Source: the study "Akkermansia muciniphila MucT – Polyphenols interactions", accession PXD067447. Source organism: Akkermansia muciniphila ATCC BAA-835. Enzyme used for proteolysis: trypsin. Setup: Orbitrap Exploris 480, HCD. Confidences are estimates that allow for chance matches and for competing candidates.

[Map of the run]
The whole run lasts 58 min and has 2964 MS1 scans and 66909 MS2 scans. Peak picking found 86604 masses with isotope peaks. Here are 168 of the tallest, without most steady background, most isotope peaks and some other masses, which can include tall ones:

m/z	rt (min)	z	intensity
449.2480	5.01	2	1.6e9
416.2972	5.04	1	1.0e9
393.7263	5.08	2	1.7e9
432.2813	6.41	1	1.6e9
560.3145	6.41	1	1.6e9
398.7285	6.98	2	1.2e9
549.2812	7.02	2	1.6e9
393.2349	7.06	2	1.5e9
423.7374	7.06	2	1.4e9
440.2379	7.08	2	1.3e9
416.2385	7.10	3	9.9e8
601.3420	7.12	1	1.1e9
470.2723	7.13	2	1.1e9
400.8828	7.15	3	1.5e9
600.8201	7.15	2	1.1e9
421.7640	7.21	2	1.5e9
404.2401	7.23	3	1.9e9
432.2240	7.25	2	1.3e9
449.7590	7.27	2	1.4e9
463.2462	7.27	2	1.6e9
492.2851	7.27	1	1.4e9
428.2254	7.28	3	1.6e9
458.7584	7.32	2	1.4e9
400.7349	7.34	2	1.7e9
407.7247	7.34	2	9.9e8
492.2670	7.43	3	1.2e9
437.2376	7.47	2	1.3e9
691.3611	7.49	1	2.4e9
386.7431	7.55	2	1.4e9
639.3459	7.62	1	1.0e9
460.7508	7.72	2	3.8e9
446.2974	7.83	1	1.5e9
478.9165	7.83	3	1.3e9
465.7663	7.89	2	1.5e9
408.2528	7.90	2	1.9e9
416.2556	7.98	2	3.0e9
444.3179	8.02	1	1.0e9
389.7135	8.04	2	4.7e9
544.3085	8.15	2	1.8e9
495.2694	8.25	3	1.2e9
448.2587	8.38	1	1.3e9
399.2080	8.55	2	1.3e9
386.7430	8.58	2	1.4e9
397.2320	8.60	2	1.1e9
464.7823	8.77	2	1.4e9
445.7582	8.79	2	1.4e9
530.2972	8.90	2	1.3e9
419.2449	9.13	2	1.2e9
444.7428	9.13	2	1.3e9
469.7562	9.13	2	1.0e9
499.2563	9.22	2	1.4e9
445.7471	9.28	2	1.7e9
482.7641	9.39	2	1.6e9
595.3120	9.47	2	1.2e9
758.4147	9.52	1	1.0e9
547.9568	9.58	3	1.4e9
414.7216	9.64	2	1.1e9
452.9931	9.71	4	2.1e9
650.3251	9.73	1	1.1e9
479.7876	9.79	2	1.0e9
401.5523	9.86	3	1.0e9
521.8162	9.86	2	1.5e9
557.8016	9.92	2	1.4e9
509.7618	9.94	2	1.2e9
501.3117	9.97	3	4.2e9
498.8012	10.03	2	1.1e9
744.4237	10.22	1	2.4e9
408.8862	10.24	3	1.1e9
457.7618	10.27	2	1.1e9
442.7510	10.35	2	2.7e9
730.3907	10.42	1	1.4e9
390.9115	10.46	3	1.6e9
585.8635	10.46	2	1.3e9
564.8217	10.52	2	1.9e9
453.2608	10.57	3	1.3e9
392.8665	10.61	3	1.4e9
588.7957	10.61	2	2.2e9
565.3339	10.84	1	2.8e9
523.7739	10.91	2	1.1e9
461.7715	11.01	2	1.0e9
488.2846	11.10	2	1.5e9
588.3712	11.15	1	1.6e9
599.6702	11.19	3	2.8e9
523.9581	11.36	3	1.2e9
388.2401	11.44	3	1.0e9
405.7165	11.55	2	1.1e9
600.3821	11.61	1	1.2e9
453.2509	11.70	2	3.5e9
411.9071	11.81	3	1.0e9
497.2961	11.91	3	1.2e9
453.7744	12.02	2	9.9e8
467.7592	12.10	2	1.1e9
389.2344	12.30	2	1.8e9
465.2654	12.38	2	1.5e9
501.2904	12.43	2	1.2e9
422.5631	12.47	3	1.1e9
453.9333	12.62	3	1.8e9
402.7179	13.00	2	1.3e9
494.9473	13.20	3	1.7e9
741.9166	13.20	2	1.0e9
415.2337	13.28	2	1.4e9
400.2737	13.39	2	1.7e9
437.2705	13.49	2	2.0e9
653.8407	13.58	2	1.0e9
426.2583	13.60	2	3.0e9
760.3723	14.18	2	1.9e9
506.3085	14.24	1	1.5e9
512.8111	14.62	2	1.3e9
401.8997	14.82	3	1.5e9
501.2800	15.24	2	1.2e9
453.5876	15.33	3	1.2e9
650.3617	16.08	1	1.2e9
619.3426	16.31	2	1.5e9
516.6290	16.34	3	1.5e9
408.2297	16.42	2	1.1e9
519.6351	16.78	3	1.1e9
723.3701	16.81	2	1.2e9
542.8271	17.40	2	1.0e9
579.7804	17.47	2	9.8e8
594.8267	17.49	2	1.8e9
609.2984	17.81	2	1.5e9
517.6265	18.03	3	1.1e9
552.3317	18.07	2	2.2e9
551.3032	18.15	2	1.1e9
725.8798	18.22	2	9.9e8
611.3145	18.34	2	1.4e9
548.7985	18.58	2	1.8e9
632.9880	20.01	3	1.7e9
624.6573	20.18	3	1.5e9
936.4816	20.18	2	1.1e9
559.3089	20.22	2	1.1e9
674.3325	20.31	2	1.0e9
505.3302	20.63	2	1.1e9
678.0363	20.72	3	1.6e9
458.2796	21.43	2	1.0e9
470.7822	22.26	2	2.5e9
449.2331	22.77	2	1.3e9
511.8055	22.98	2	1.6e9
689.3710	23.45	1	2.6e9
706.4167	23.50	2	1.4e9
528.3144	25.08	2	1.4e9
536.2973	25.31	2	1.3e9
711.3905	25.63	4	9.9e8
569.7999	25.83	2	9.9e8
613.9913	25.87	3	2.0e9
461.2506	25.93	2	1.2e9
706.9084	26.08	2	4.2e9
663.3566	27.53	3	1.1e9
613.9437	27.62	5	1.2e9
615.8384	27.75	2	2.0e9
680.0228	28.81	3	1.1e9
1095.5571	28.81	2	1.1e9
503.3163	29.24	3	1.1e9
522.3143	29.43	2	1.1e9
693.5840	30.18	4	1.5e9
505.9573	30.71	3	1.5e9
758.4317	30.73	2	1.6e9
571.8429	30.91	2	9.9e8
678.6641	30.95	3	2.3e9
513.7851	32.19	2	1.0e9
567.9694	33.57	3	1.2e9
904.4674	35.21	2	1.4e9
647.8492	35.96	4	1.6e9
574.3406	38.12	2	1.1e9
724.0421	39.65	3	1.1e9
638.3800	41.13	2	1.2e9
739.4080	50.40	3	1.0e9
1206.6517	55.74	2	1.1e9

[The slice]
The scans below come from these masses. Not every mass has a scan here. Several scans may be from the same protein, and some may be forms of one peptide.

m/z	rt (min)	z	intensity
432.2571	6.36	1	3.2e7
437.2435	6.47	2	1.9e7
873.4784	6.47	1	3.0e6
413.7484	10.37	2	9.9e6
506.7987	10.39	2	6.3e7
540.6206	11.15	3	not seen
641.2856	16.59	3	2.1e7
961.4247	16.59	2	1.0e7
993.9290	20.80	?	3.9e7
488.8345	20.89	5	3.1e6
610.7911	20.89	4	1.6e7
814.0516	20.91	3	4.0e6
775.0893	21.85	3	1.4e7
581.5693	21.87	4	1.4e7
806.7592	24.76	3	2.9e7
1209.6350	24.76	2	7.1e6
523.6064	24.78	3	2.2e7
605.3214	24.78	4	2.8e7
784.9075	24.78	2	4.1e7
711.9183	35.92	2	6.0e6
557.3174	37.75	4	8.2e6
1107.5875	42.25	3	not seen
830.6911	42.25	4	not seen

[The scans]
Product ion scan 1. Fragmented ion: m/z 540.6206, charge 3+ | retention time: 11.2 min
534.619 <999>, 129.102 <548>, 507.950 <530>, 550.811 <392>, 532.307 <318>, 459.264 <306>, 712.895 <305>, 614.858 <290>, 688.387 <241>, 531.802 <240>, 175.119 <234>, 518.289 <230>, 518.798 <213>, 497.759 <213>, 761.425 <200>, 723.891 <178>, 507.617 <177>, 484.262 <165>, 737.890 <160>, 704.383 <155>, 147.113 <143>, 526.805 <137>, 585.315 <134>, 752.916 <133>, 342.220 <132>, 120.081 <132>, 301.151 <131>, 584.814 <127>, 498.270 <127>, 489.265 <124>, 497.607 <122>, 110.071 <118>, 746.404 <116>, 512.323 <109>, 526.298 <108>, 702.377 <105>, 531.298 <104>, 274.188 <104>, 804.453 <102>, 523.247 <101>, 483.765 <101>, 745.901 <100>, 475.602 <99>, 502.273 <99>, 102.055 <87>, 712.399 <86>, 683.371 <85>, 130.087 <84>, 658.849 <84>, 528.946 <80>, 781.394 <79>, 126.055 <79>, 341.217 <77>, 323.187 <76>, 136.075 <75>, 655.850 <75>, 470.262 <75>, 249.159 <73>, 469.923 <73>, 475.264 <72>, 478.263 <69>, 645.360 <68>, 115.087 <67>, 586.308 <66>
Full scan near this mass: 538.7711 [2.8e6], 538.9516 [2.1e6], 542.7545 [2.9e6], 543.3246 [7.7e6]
Marked peaks:
102.055	a1
120.081	imm F
175.119	y1
274.188	y2
323.187	y6^2+
459.264	y12^3+
497.607	y13^3+
534.619	precursor-H2O^3+
550.811	y10^2+
614.858	y11^2+
645.360	y6
688.387	y12^2+
745.901	y13^2+
746.404	y13^2+ isotope
Assignment: EDFKARVEGGKEVR - 0.99
Protein: Tyrosine--tRNA ligase (Amuc_0140, B2ULU0)

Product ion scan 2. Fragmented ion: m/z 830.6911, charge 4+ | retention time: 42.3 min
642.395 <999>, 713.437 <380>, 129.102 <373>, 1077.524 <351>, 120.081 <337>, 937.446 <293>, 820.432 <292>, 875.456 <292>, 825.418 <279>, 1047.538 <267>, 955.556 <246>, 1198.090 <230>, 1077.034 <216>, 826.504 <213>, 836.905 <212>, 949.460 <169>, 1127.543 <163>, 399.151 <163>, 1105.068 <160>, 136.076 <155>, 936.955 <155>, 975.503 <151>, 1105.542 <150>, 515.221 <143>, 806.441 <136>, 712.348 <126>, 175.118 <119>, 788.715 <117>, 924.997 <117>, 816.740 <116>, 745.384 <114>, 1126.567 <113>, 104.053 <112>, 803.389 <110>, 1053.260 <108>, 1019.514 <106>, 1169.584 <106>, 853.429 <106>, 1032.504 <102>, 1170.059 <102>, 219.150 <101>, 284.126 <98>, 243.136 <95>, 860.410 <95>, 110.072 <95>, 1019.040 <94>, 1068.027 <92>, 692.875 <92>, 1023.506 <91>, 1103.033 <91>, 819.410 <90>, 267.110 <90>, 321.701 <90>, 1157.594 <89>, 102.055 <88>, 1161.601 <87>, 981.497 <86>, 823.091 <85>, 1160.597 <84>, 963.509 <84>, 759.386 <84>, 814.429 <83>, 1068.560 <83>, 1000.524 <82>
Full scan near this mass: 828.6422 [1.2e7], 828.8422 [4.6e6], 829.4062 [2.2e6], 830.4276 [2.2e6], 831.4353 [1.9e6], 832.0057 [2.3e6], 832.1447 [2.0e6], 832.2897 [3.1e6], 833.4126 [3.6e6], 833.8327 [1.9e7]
Marked peaks:
102.055	a1
104.053	imm M
110.072	imm H
120.081	imm F
175.118	y1
243.136	internal LE
267.110	b2
321.701	y6^2+
515.221	b4
642.395	y6
713.437	y7
826.504	y8
853.429	b8
949.460	b17^2+
955.556	y9
981.497	b9
1032.504	b19-H2O^2+
1068.027	b20-H2O^2+
1077.034	b20^2+
1077.524	b10-NH3
1105.068	y21-NH3^2+
1126.567	b21^2+
1161.601	y22-NH3^2+
Assignment: EHFTPGAIQLNDVKMTDPSAVLELAPGSILR - 0.90
Protein: Tyrosine--tRNA ligase (Amuc_0140, B2ULU0)

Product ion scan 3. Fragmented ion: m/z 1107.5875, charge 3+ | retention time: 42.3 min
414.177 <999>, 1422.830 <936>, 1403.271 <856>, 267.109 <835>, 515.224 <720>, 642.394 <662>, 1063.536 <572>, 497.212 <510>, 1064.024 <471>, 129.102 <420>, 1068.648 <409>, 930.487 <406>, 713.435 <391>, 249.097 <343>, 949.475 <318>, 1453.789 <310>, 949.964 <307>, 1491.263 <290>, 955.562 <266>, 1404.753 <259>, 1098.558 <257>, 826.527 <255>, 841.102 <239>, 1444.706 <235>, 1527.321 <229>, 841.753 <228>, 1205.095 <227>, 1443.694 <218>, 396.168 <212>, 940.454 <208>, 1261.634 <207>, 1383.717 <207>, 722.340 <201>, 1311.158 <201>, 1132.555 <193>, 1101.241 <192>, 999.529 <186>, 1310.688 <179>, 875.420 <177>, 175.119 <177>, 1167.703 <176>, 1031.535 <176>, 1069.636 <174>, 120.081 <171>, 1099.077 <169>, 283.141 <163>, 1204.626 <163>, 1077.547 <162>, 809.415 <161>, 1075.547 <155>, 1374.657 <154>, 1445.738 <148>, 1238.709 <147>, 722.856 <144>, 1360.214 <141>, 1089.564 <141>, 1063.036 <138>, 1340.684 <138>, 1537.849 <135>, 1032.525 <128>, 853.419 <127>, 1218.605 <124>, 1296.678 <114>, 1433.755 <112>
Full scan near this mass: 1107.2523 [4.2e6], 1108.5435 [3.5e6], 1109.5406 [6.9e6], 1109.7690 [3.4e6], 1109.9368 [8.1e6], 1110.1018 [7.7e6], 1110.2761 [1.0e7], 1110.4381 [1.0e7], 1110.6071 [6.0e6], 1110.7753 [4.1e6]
Marked peaks:
120.081	imm F
175.119	y1
249.097	b2-H2O
267.109	b2
396.168	b3-H2O
414.177	b3
497.212	b4-H2O
515.224	b4
642.394	y6
713.435	y7
853.419	b8
940.454	b17-H2O^2+
955.562	y9
1068.648	y10
1077.547	b10-NH3
1101.241	precursor-H2O^3+
1167.703	y11
1403.271	y27^2+
1422.830	y14
1453.789	y28^2+
1527.321	y29^2+
1537.849	y15
Assignment: EHFTPGAIQLNDVKMTDPSAVLELAPGSILR at M+1 - 0.90
Protein: Tyrosine--tRNA ligase (Amuc_0140, B2ULU0)

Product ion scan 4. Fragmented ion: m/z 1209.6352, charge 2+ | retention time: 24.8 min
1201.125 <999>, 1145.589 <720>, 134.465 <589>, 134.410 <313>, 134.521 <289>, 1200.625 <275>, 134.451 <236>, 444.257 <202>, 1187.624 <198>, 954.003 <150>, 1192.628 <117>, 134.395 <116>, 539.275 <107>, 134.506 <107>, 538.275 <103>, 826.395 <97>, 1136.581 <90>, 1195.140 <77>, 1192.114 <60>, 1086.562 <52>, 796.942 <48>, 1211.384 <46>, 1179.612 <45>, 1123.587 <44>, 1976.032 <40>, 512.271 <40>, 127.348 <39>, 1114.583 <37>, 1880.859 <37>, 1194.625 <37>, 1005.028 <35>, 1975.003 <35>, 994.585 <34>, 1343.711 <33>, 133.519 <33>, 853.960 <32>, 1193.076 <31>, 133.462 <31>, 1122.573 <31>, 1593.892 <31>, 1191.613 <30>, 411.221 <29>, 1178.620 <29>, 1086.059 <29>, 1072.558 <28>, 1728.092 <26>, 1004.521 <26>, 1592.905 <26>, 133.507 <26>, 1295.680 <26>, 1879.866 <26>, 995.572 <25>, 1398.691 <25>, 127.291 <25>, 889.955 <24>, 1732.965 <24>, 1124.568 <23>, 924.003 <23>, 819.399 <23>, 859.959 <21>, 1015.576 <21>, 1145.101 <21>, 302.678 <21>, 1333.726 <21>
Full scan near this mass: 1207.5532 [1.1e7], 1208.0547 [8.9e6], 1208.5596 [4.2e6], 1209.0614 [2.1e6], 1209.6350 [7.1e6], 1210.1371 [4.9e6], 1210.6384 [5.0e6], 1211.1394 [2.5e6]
Marked peaks:
411.221	y3
444.257	b4
512.271	y4
796.942	b14^2+
826.395	y7
853.960	b15^2+
954.003	b17^2+
994.585	b9
1004.521	b18^2+
1005.028	b18^2+ isotope
1086.059	b19^2+
1086.562	b19^2+ isotope
1136.581	b20^2+
1200.625	precursor-H2O^2+
1201.125	precursor-NH3^2+
1333.726	b12-NH3
1975.003	y17
Assignment: SVTRPPLSREQVLENAETYTK - 0.90
Protein: Tyrosine--tRNA ligase (Amuc_0140, B2ULU0)

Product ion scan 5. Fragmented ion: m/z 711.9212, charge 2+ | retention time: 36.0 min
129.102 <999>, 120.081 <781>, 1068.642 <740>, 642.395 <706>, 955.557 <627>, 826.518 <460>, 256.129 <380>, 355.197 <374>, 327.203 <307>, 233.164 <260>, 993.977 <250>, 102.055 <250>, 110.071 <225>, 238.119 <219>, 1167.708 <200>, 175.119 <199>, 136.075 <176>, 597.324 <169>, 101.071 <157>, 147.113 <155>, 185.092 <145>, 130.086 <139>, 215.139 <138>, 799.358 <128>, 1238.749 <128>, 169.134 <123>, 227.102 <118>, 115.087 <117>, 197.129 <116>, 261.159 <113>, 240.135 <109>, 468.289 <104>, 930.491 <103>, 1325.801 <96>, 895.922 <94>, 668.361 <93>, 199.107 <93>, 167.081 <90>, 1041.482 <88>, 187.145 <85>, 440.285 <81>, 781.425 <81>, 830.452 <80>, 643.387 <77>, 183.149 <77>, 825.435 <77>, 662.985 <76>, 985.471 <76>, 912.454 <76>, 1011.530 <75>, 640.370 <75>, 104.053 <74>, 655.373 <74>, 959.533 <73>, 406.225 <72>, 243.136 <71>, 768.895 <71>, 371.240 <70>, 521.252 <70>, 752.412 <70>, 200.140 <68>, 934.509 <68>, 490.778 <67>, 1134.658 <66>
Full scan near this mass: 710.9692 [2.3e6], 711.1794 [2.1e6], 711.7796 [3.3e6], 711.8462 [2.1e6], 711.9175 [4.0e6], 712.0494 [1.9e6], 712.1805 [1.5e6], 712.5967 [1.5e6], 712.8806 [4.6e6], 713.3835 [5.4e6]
Against scan 2, this peptide measures about 1896.91 Da lighter. The peaks in common include scan 2's y1, y6, y8 and y9.
Marked peaks:
102.055	imm E
167.081	b2-H2O
175.119	y1
185.092	b2
238.119	b3-H2O
256.129	b3
327.203	a4
355.197	b4
597.324	b6
642.395	y6
826.518	y8
955.557	y9
1068.642	y10
1167.708	y11
1238.749	y12
Assignment: PSAVLELAPGSILR - 0.99
Protein: Tyrosine--tRNA ligase (Amuc_0140, B2ULU0)

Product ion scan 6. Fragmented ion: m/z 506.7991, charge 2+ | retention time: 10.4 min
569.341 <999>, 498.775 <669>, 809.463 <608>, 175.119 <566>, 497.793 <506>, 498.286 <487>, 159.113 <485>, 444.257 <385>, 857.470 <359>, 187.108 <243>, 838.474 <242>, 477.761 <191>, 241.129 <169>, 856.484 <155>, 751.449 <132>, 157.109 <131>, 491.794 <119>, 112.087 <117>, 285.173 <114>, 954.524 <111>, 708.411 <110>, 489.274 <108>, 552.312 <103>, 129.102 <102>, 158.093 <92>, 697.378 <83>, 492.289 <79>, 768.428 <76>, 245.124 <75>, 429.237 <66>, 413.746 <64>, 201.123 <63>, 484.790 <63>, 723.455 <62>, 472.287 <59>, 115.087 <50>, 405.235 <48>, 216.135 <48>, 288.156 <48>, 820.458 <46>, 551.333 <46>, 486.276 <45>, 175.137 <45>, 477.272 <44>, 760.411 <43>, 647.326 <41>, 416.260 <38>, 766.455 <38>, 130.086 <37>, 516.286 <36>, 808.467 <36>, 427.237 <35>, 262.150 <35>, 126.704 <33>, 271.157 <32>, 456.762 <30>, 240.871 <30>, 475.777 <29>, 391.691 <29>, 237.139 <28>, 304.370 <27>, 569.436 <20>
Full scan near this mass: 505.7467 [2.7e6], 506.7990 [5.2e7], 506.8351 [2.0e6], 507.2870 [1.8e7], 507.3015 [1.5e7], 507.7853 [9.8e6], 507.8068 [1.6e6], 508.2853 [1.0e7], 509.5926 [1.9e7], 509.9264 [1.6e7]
Marked peaks:
112.087	imm R-NH3
157.109	y1-H2O
158.093	y1-NH3
159.113	a2
175.119	y1
187.108	b2
201.123	internal VT
245.124	y2-NH3
262.150	y2
271.157	b5^2+
285.173	y5^2+
288.156	b3
405.235	y7-NH3^2+
413.746	y7^2+
416.260	a4
444.257	b4
472.287	y4
497.793	precursor-H2O^2+
498.286	precursor-NH3^2+
551.333	y5-H2O
552.312	y5-NH3
569.341	y5
708.411	y6-NH3
723.455	a7
751.449	b7
808.467	y7-H2O
809.463	y7-NH3
820.458	b8-H2O
838.474	b8
Assignment: SVTRPPLSR - 0.99
Protein: Tyrosine--tRNA ligase (Amuc_0140, B2ULU0)

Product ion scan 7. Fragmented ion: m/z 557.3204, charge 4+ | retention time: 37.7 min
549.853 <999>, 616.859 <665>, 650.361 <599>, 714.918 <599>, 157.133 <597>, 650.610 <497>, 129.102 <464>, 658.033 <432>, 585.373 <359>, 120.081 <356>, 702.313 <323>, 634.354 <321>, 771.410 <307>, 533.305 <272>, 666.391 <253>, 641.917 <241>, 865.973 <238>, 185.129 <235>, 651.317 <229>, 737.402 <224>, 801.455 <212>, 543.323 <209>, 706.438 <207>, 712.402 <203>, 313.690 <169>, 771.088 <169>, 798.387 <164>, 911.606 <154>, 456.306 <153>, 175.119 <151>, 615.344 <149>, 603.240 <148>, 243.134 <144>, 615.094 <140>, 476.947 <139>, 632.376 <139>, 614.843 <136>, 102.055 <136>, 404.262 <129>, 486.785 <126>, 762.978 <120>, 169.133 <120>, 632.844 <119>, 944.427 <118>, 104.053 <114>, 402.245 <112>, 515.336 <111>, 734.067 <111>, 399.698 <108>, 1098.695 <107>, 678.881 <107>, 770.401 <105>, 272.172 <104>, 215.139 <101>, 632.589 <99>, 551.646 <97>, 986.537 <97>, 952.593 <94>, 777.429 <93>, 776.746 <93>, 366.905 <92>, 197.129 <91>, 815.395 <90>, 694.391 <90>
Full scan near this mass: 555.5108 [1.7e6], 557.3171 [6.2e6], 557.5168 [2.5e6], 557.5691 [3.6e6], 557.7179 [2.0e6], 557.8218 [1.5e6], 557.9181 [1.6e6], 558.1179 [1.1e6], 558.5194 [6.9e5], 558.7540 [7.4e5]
Marked peaks:
102.055	imm E
104.053	imm M
129.102	y1-H2O
366.905	y10^3+
549.853	y10^2+
585.373	y11^2+
603.240	b6
641.917	y12^2+
702.313	b7
706.438	y13^2+
762.978	y14^2+
815.395	b8
944.427	b9
1098.695	y10
Assignment: MTDPSAVLELAPGSILRLSKK - 0.90
Protein: Tyrosine--tRNA ligase (Amuc_0140, B2ULU0)

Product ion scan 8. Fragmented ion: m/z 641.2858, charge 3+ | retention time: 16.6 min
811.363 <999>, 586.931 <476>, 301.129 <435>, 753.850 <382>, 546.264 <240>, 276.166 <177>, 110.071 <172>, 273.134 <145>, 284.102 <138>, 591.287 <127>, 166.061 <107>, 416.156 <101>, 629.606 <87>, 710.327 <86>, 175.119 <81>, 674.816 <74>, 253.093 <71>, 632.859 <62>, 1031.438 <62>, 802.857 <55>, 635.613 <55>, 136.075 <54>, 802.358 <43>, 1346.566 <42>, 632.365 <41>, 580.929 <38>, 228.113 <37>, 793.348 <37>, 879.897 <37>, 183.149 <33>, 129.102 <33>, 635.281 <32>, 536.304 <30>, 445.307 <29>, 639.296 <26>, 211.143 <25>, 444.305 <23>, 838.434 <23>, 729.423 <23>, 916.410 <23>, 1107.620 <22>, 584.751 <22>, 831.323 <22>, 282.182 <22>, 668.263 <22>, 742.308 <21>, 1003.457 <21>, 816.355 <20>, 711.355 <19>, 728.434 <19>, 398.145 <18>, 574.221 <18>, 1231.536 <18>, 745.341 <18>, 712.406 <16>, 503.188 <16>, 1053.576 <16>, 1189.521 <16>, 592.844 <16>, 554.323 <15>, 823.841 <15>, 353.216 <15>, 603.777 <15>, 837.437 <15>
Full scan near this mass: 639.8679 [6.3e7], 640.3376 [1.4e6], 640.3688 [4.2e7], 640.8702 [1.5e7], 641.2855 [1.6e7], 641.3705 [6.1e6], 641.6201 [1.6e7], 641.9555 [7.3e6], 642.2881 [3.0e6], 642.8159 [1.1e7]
Marked peaks:
110.071	imm H
136.075	imm Y
175.119	y1
253.093	internal HD
273.134	a2
276.166	y2
301.129	b2
398.145	b3-H2O
416.156	b3
503.188	b4
546.264	y9^2+
574.221	b5
586.931	y16^3+
591.287	y4
603.777	y10^2+
635.281	precursor-H2O^3+
635.613	precursor-NH3^3+
639.296	y11^2+
674.816	y12^2+
710.327	y13^2+
745.341	y14-NH3^2+
753.850	y14^2+
793.348	y6
802.358	y15-H2O^2+
802.857	y15-NH3^2+
811.363	y15^2+
823.841	b15^2+
831.323	b8
879.897	y16^2+
1003.457	y8-NH3
1189.521	y10-NH3
Assignment: YHDSAAADAARSDWETR - 0.99
Protein: Tyrosine--tRNA ligase (Amuc_0140, B2ULU0)

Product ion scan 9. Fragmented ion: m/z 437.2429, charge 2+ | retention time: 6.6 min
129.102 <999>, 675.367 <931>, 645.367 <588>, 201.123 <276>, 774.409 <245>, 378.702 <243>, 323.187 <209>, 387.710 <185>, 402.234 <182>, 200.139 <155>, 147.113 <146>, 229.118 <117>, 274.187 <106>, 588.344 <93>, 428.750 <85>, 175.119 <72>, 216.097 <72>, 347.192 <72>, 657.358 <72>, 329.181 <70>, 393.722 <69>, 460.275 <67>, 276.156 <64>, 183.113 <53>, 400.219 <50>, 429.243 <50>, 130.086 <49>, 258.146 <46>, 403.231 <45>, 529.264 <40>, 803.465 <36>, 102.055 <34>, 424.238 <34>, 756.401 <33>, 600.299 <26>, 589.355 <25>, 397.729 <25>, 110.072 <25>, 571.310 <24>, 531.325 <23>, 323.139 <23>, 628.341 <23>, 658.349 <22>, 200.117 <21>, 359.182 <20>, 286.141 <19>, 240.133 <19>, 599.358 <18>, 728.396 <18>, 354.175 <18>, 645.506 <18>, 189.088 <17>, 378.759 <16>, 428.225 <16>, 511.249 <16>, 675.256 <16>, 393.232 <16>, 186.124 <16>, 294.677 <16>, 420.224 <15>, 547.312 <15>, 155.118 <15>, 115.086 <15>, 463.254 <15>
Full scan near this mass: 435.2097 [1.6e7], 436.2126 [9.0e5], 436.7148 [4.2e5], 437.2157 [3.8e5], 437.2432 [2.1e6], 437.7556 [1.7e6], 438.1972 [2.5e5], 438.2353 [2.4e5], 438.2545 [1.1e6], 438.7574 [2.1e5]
Compared with scan 1, this peptide measures about 746.37 Da lighter. The peaks in common include scan 1's y1, y2, y6 and y6^2+.
Marked peaks:
102.055	imm E
175.119	y1
201.123	a2
229.118	b2
258.146	a3
274.187	y2
286.141	b3
294.677	y5^2+
323.187	y6^2+
378.702	y7-H2O^2+
387.710	y7^2+
403.231	y3
531.325	y4
588.344	y5
600.299	b6
628.341	y6-NH3
645.367	y6
756.401	y7-H2O
774.409	y7
Assignment: VEGGKEVR - 0.99
Protein: Tyrosine--tRNA ligase (Amuc_0140, B2ULU0)
Probable co-eluting peptide: AKSQLAEK (2+, m/z 437.75): y1 147.113, b2 200.139, y2 276.156, y3 347.192, y4 460.275, y6 675.367, b7 728.396, y7 803.465

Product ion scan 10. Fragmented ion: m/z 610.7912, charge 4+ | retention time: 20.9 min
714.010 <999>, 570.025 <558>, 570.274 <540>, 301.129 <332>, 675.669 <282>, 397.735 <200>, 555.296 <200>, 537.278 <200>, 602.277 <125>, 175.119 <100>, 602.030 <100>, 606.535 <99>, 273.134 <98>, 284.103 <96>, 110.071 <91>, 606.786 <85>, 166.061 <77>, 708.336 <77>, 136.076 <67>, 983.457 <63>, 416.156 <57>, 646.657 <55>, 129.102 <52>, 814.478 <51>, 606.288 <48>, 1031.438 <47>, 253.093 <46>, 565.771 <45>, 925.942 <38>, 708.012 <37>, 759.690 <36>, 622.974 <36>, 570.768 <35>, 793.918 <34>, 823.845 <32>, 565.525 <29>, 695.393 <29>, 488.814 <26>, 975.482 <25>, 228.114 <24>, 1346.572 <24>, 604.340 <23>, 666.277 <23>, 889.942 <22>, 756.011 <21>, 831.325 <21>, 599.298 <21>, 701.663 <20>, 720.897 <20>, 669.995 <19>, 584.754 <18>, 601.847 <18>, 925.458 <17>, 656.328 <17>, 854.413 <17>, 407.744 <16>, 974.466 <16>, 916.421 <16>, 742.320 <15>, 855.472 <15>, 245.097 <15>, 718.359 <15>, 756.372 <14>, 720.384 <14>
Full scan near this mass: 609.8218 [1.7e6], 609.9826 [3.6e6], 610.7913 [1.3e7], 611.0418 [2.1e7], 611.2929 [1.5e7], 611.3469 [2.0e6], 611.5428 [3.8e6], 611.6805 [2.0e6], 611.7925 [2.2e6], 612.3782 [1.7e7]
Relative to scan 8, this peptide measures about 518.30 Da heavier. Recurring here: that scan's b2, b3, b8, b15^2+ and y1. Moved by the same mass, divided by the ion's charge: that scan's y16^3+ to 759.690 (y20^3+ here).
Marked peaks:
110.071	imm H
136.076	imm Y
175.119	y1
253.093	internal HD
273.134	a2
301.129	b2
397.735	y6^2+
416.156	b3
537.278	y13^3+
555.296	y8^2+
570.025	y20^4+
570.274	y20^4+ isotope
599.298	y15^3+
606.288	precursor-H2O^4+
606.535	precursor-NH3^4+
606.786	precursor-NH3^4+ isotope
622.974	y16^3+
646.657	y17^3+
656.328	y10^2+
666.277	b13^2+
675.669	y18^3+
714.010	y19^3+
756.011	b20^3+
759.690	y20^3+
823.845	b15^2+
831.325	b8
854.413	y14-NH3^2+
925.458	y16-NH3^2+
Assignment: YHDSAAADAARSDWETRFSKR - 0.99
Protein: Tyrosine--tRNA ligase (Amuc_0140, B2ULU0)

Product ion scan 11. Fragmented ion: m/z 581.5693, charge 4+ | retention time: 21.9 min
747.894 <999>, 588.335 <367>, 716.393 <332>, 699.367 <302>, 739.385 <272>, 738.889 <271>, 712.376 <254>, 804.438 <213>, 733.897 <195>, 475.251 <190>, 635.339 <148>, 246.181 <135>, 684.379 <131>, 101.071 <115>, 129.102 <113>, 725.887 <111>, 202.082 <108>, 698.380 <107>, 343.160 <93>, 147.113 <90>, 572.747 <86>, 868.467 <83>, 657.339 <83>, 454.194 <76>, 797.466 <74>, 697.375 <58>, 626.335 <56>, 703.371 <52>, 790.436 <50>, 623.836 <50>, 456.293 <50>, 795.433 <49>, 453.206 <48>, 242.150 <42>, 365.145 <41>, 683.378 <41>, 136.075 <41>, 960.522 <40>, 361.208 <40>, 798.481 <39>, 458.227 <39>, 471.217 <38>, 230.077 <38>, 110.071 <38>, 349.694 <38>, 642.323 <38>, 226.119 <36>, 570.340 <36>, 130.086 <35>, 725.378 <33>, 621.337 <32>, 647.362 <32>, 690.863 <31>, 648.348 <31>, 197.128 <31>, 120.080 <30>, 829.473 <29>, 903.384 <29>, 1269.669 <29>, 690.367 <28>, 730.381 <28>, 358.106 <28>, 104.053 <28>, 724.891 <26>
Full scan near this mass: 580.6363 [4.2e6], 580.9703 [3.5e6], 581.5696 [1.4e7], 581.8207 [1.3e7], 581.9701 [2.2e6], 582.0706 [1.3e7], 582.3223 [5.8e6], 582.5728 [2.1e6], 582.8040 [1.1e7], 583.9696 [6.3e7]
Marked peaks:
101.071	imm Q
110.071	imm H
120.080	imm F
129.102	y1-H2O
130.086	y1-NH3
147.113	y1
202.082	b2
226.119	internal PGA
230.077	internal ND
242.150	internal IQ
246.181	y2
343.160	internal LND
349.694	y6-H2O^2+
361.208	y3
458.227	y4-NH3
471.217	internal QLND
475.251	y4
588.335	y5
626.335	b11-H2O^2+
635.339	b11^2+
698.380	y6-H2O
699.367	y6-NH3
703.371	b13-H2O^2+
712.376	b13^2+
716.393	y6
738.889	b14-H2O^2+
739.385	b14-NH3^2+
747.894	b14^2+
795.433	b15-H2O^2+
804.438	b15^2+
829.473	y7
868.467	b16^2+
1269.669	b11
Assignment: SNGVLRKEHFTPGAIQLNDVK - 0.99
Protein: Tyrosine--tRNA ligase (Amuc_0140, B2ULU0)
Probable co-eluting peptide: SNYLNNPIAR (2+, m/z 581.31): b3 365.145, y4 456.293, y5 570.340, y6 684.379, y7 797.466, y8 960.522

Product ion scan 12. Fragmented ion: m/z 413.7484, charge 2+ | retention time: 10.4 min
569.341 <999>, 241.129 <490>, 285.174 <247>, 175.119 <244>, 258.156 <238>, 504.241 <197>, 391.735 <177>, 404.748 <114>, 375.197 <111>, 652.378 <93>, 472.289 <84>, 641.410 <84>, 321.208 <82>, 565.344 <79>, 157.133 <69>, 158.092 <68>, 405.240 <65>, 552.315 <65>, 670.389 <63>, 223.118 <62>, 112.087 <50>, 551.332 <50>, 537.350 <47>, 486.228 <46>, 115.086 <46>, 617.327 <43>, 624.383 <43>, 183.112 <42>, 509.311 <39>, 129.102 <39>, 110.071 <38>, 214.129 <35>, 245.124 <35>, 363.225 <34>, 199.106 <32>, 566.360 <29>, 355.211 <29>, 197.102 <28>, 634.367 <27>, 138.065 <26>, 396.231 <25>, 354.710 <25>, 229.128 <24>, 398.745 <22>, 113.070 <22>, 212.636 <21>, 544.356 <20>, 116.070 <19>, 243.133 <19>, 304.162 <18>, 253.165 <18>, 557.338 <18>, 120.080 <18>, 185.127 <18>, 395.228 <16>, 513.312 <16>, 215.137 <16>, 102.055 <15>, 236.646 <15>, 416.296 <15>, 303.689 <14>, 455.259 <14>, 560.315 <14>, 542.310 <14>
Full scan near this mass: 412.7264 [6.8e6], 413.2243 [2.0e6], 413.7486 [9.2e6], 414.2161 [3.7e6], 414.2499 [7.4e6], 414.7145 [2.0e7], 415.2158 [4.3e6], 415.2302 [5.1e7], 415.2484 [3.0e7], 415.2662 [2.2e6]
Relative to scan 6, this peptide measures about 186.10 Da lighter. The two peak together, so the shorter may have broken off the longer in the ion source. The peaks in common include that scan's y1, y4, y5 and y5^2+. Moved by the same mass: that scan's b4 to 258.156 (b2 here), b7 to 565.344 (b5 here), b8 to 652.378 (b6 here).
Marked peaks:
112.087	imm R-NH3
158.092	y1-NH3
175.119	y1
236.646	y4^2+
241.129	b2-NH3
245.124	y2-NH3
258.156	b2
285.174	y5^2+
354.710	y6-NH3^2+
355.211	b3
363.225	y6^2+
395.228	internal PPLS
404.748	precursor-H2O^2+
455.259	y4-NH3
472.289	y4
537.350	a5
551.332	y5-H2O
552.315	y5-NH3
565.344	b5
569.341	y5
624.383	a6
634.367	b6-H2O
652.378	b6
Assignment: TRPPLSR - 0.98
Protein: Tyrosine--tRNA ligase (Amuc_0140, B2ULU0)

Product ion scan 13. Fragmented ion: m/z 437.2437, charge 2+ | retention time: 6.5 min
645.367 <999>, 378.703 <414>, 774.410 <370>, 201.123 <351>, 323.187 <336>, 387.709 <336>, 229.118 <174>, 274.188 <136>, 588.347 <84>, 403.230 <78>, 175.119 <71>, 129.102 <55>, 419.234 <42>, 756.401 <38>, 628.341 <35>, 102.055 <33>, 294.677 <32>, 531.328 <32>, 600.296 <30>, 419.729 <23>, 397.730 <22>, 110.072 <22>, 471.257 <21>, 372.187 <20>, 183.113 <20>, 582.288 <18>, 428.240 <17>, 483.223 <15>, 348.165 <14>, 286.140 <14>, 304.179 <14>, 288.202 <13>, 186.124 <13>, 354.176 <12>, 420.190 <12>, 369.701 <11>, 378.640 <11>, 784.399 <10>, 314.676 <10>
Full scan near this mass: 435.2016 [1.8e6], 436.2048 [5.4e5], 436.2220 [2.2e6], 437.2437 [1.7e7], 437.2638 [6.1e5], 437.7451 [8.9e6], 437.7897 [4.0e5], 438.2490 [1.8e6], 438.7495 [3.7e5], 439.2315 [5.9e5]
The same precursor as scan 9 and at about the same time. Recurring here: scan 9's y3, y4, y5, y5^2+, y6, y6^2+, y7 and y7^2+.
Marked peaks:
102.055	imm E
175.119	y1
186.124	internal GK
201.123	a2
229.118	b2
274.188	y2
286.140	b3
294.677	y5^2+
314.676	y6-NH3^2+
323.187	y6^2+
372.187	internal EGGK
378.703	y7-H2O^2+
387.709	y7^2+
403.230	y3
428.240	precursor-H2O^2+
471.257	b5
531.328	y4
582.288	b6-H2O
588.347	y5
600.296	b6
628.341	y6-NH3
645.367	y6
756.401	y7-H2O
774.410	y7
Assignment: VEGGKEVR - 0.99
Protein: Tyrosine--tRNA ligase (Amuc_0140, B2ULU0)

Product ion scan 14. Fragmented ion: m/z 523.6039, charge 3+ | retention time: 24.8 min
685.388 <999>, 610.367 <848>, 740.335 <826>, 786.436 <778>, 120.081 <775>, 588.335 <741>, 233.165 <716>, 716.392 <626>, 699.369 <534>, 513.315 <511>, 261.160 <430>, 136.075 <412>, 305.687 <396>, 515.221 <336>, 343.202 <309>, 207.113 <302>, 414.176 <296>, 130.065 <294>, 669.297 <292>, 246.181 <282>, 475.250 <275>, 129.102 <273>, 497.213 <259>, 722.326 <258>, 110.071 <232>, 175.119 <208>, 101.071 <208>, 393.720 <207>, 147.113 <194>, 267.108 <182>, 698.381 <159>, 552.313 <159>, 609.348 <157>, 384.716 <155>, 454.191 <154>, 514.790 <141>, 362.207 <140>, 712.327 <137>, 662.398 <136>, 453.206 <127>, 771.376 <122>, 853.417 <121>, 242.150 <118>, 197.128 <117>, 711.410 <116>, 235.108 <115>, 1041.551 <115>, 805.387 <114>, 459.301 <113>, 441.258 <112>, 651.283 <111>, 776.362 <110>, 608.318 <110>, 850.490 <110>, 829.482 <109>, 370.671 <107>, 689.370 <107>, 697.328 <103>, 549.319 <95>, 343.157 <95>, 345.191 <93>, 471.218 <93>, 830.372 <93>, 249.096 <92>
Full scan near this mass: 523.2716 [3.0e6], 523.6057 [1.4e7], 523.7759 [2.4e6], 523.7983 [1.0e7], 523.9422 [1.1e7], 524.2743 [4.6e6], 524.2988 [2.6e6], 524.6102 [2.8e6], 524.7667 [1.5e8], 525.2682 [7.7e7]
Compared with scan 11, this peptide measures about 754.46 Da lighter. Shared peaks include that scan's y1, y2, y4, y5, y6 and y7. Shifted by that mass, divided by the ion's charge: that scan's b11 to 515.221 (b4 here), b14^2+ to 370.671 (b7^2+ here).
Marked peaks:
101.071	imm Q
110.071	imm H
120.081	imm F
129.102	y1-H2O
147.113	y1
242.150	internal IQ
246.181	y2
249.096	b2-H2O
267.108	b2
370.671	b7^2+
414.176	b3
471.218	internal QLND
475.250	y4
497.213	b4-H2O
515.221	b4
588.335	y5
651.283	b6-H2O
669.297	b6
698.381	y6-H2O
699.369	y6-NH3
716.392	y6
722.326	b7-H2O
740.335	b7
829.482	y7
853.417	b8
Assignment: EHFTPGAIQLNDVK - 0.90
Protein: Tyrosine--tRNA ligase (Amuc_0140, B2ULU0)

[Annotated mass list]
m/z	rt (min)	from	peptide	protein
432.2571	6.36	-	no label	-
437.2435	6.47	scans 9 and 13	VEGGKEVR	Tyrosine--tRNA ligase (B2ULU0)
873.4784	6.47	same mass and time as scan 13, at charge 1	VEGGKEVR	Tyrosine--tRNA ligase (B2ULU0)
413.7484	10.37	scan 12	TRPPLSR	Tyrosine--tRNA ligase (B2ULU0)
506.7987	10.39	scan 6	SVTRPPLSR	Tyrosine--tRNA ligase (B2ULU0)
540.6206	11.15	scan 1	EDFKARVEGGKEVR	Tyrosine--tRNA ligase (B2ULU0)
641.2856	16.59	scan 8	YHDSAAADAARSDWETR	Tyrosine--tRNA ligase (B2ULU0)
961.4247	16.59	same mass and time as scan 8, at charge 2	YHDSAAADAARSDWETR	Tyrosine--tRNA ligase (B2ULU0)
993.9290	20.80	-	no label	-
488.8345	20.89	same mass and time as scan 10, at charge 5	YHDSAAADAARSDWETRFSKR	Tyrosine--tRNA ligase (B2ULU0)
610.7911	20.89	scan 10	YHDSAAADAARSDWETRFSKR	Tyrosine--tRNA ligase (B2ULU0)
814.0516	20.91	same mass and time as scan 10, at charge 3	YHDSAAADAARSDWETRFSKR	Tyrosine--tRNA ligase (B2ULU0)
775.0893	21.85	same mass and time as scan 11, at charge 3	SNGVLRKEHFTPGAIQLNDVK	Tyrosine--tRNA ligase (B2ULU0)
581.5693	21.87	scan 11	SNGVLRKEHFTPGAIQLNDVK	Tyrosine--tRNA ligase (B2ULU0)
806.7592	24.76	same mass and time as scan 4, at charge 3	SVTRPPLSREQVLENAETYTK	Tyrosine--tRNA ligase (B2ULU0)
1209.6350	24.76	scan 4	SVTRPPLSREQVLENAETYTK	Tyrosine--tRNA ligase (B2ULU0)
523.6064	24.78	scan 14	EHFTPGAIQLNDVK	Tyrosine--tRNA ligase (B2ULU0)
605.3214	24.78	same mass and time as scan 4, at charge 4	SVTRPPLSREQVLENAETYTK	Tyrosine--tRNA ligase (B2ULU0)
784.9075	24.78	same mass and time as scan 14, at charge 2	EHFTPGAIQLNDVK	Tyrosine--tRNA ligase (B2ULU0)
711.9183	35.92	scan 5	PSAVLELAPGSILR	Tyrosine--tRNA ligase (B2ULU0)
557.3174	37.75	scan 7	MTDPSAVLELAPGSILRLSKK	Tyrosine--tRNA ligase (B2ULU0)
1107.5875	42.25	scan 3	EHFTPGAIQLNDVKMTDPSAVLELAPGSILR at M+1	Tyrosine--tRNA ligase (B2ULU0)
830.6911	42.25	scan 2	EHFTPGAIQLNDVKMTDPSAVLELAPGSILR	Tyrosine--tRNA ligase (B2ULU0)

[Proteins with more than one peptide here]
- Scans 1, 2, 3, 4, 5, 6, 7, 8, 9, 10, 11, 12, 13 and 14: 12 peptides of Tyrosine--tRNA ligase (Amuc_0140, B2ULU0). These scans cover residues 85-105, 149-162, 288-308 and 346-387 of its 393 residues.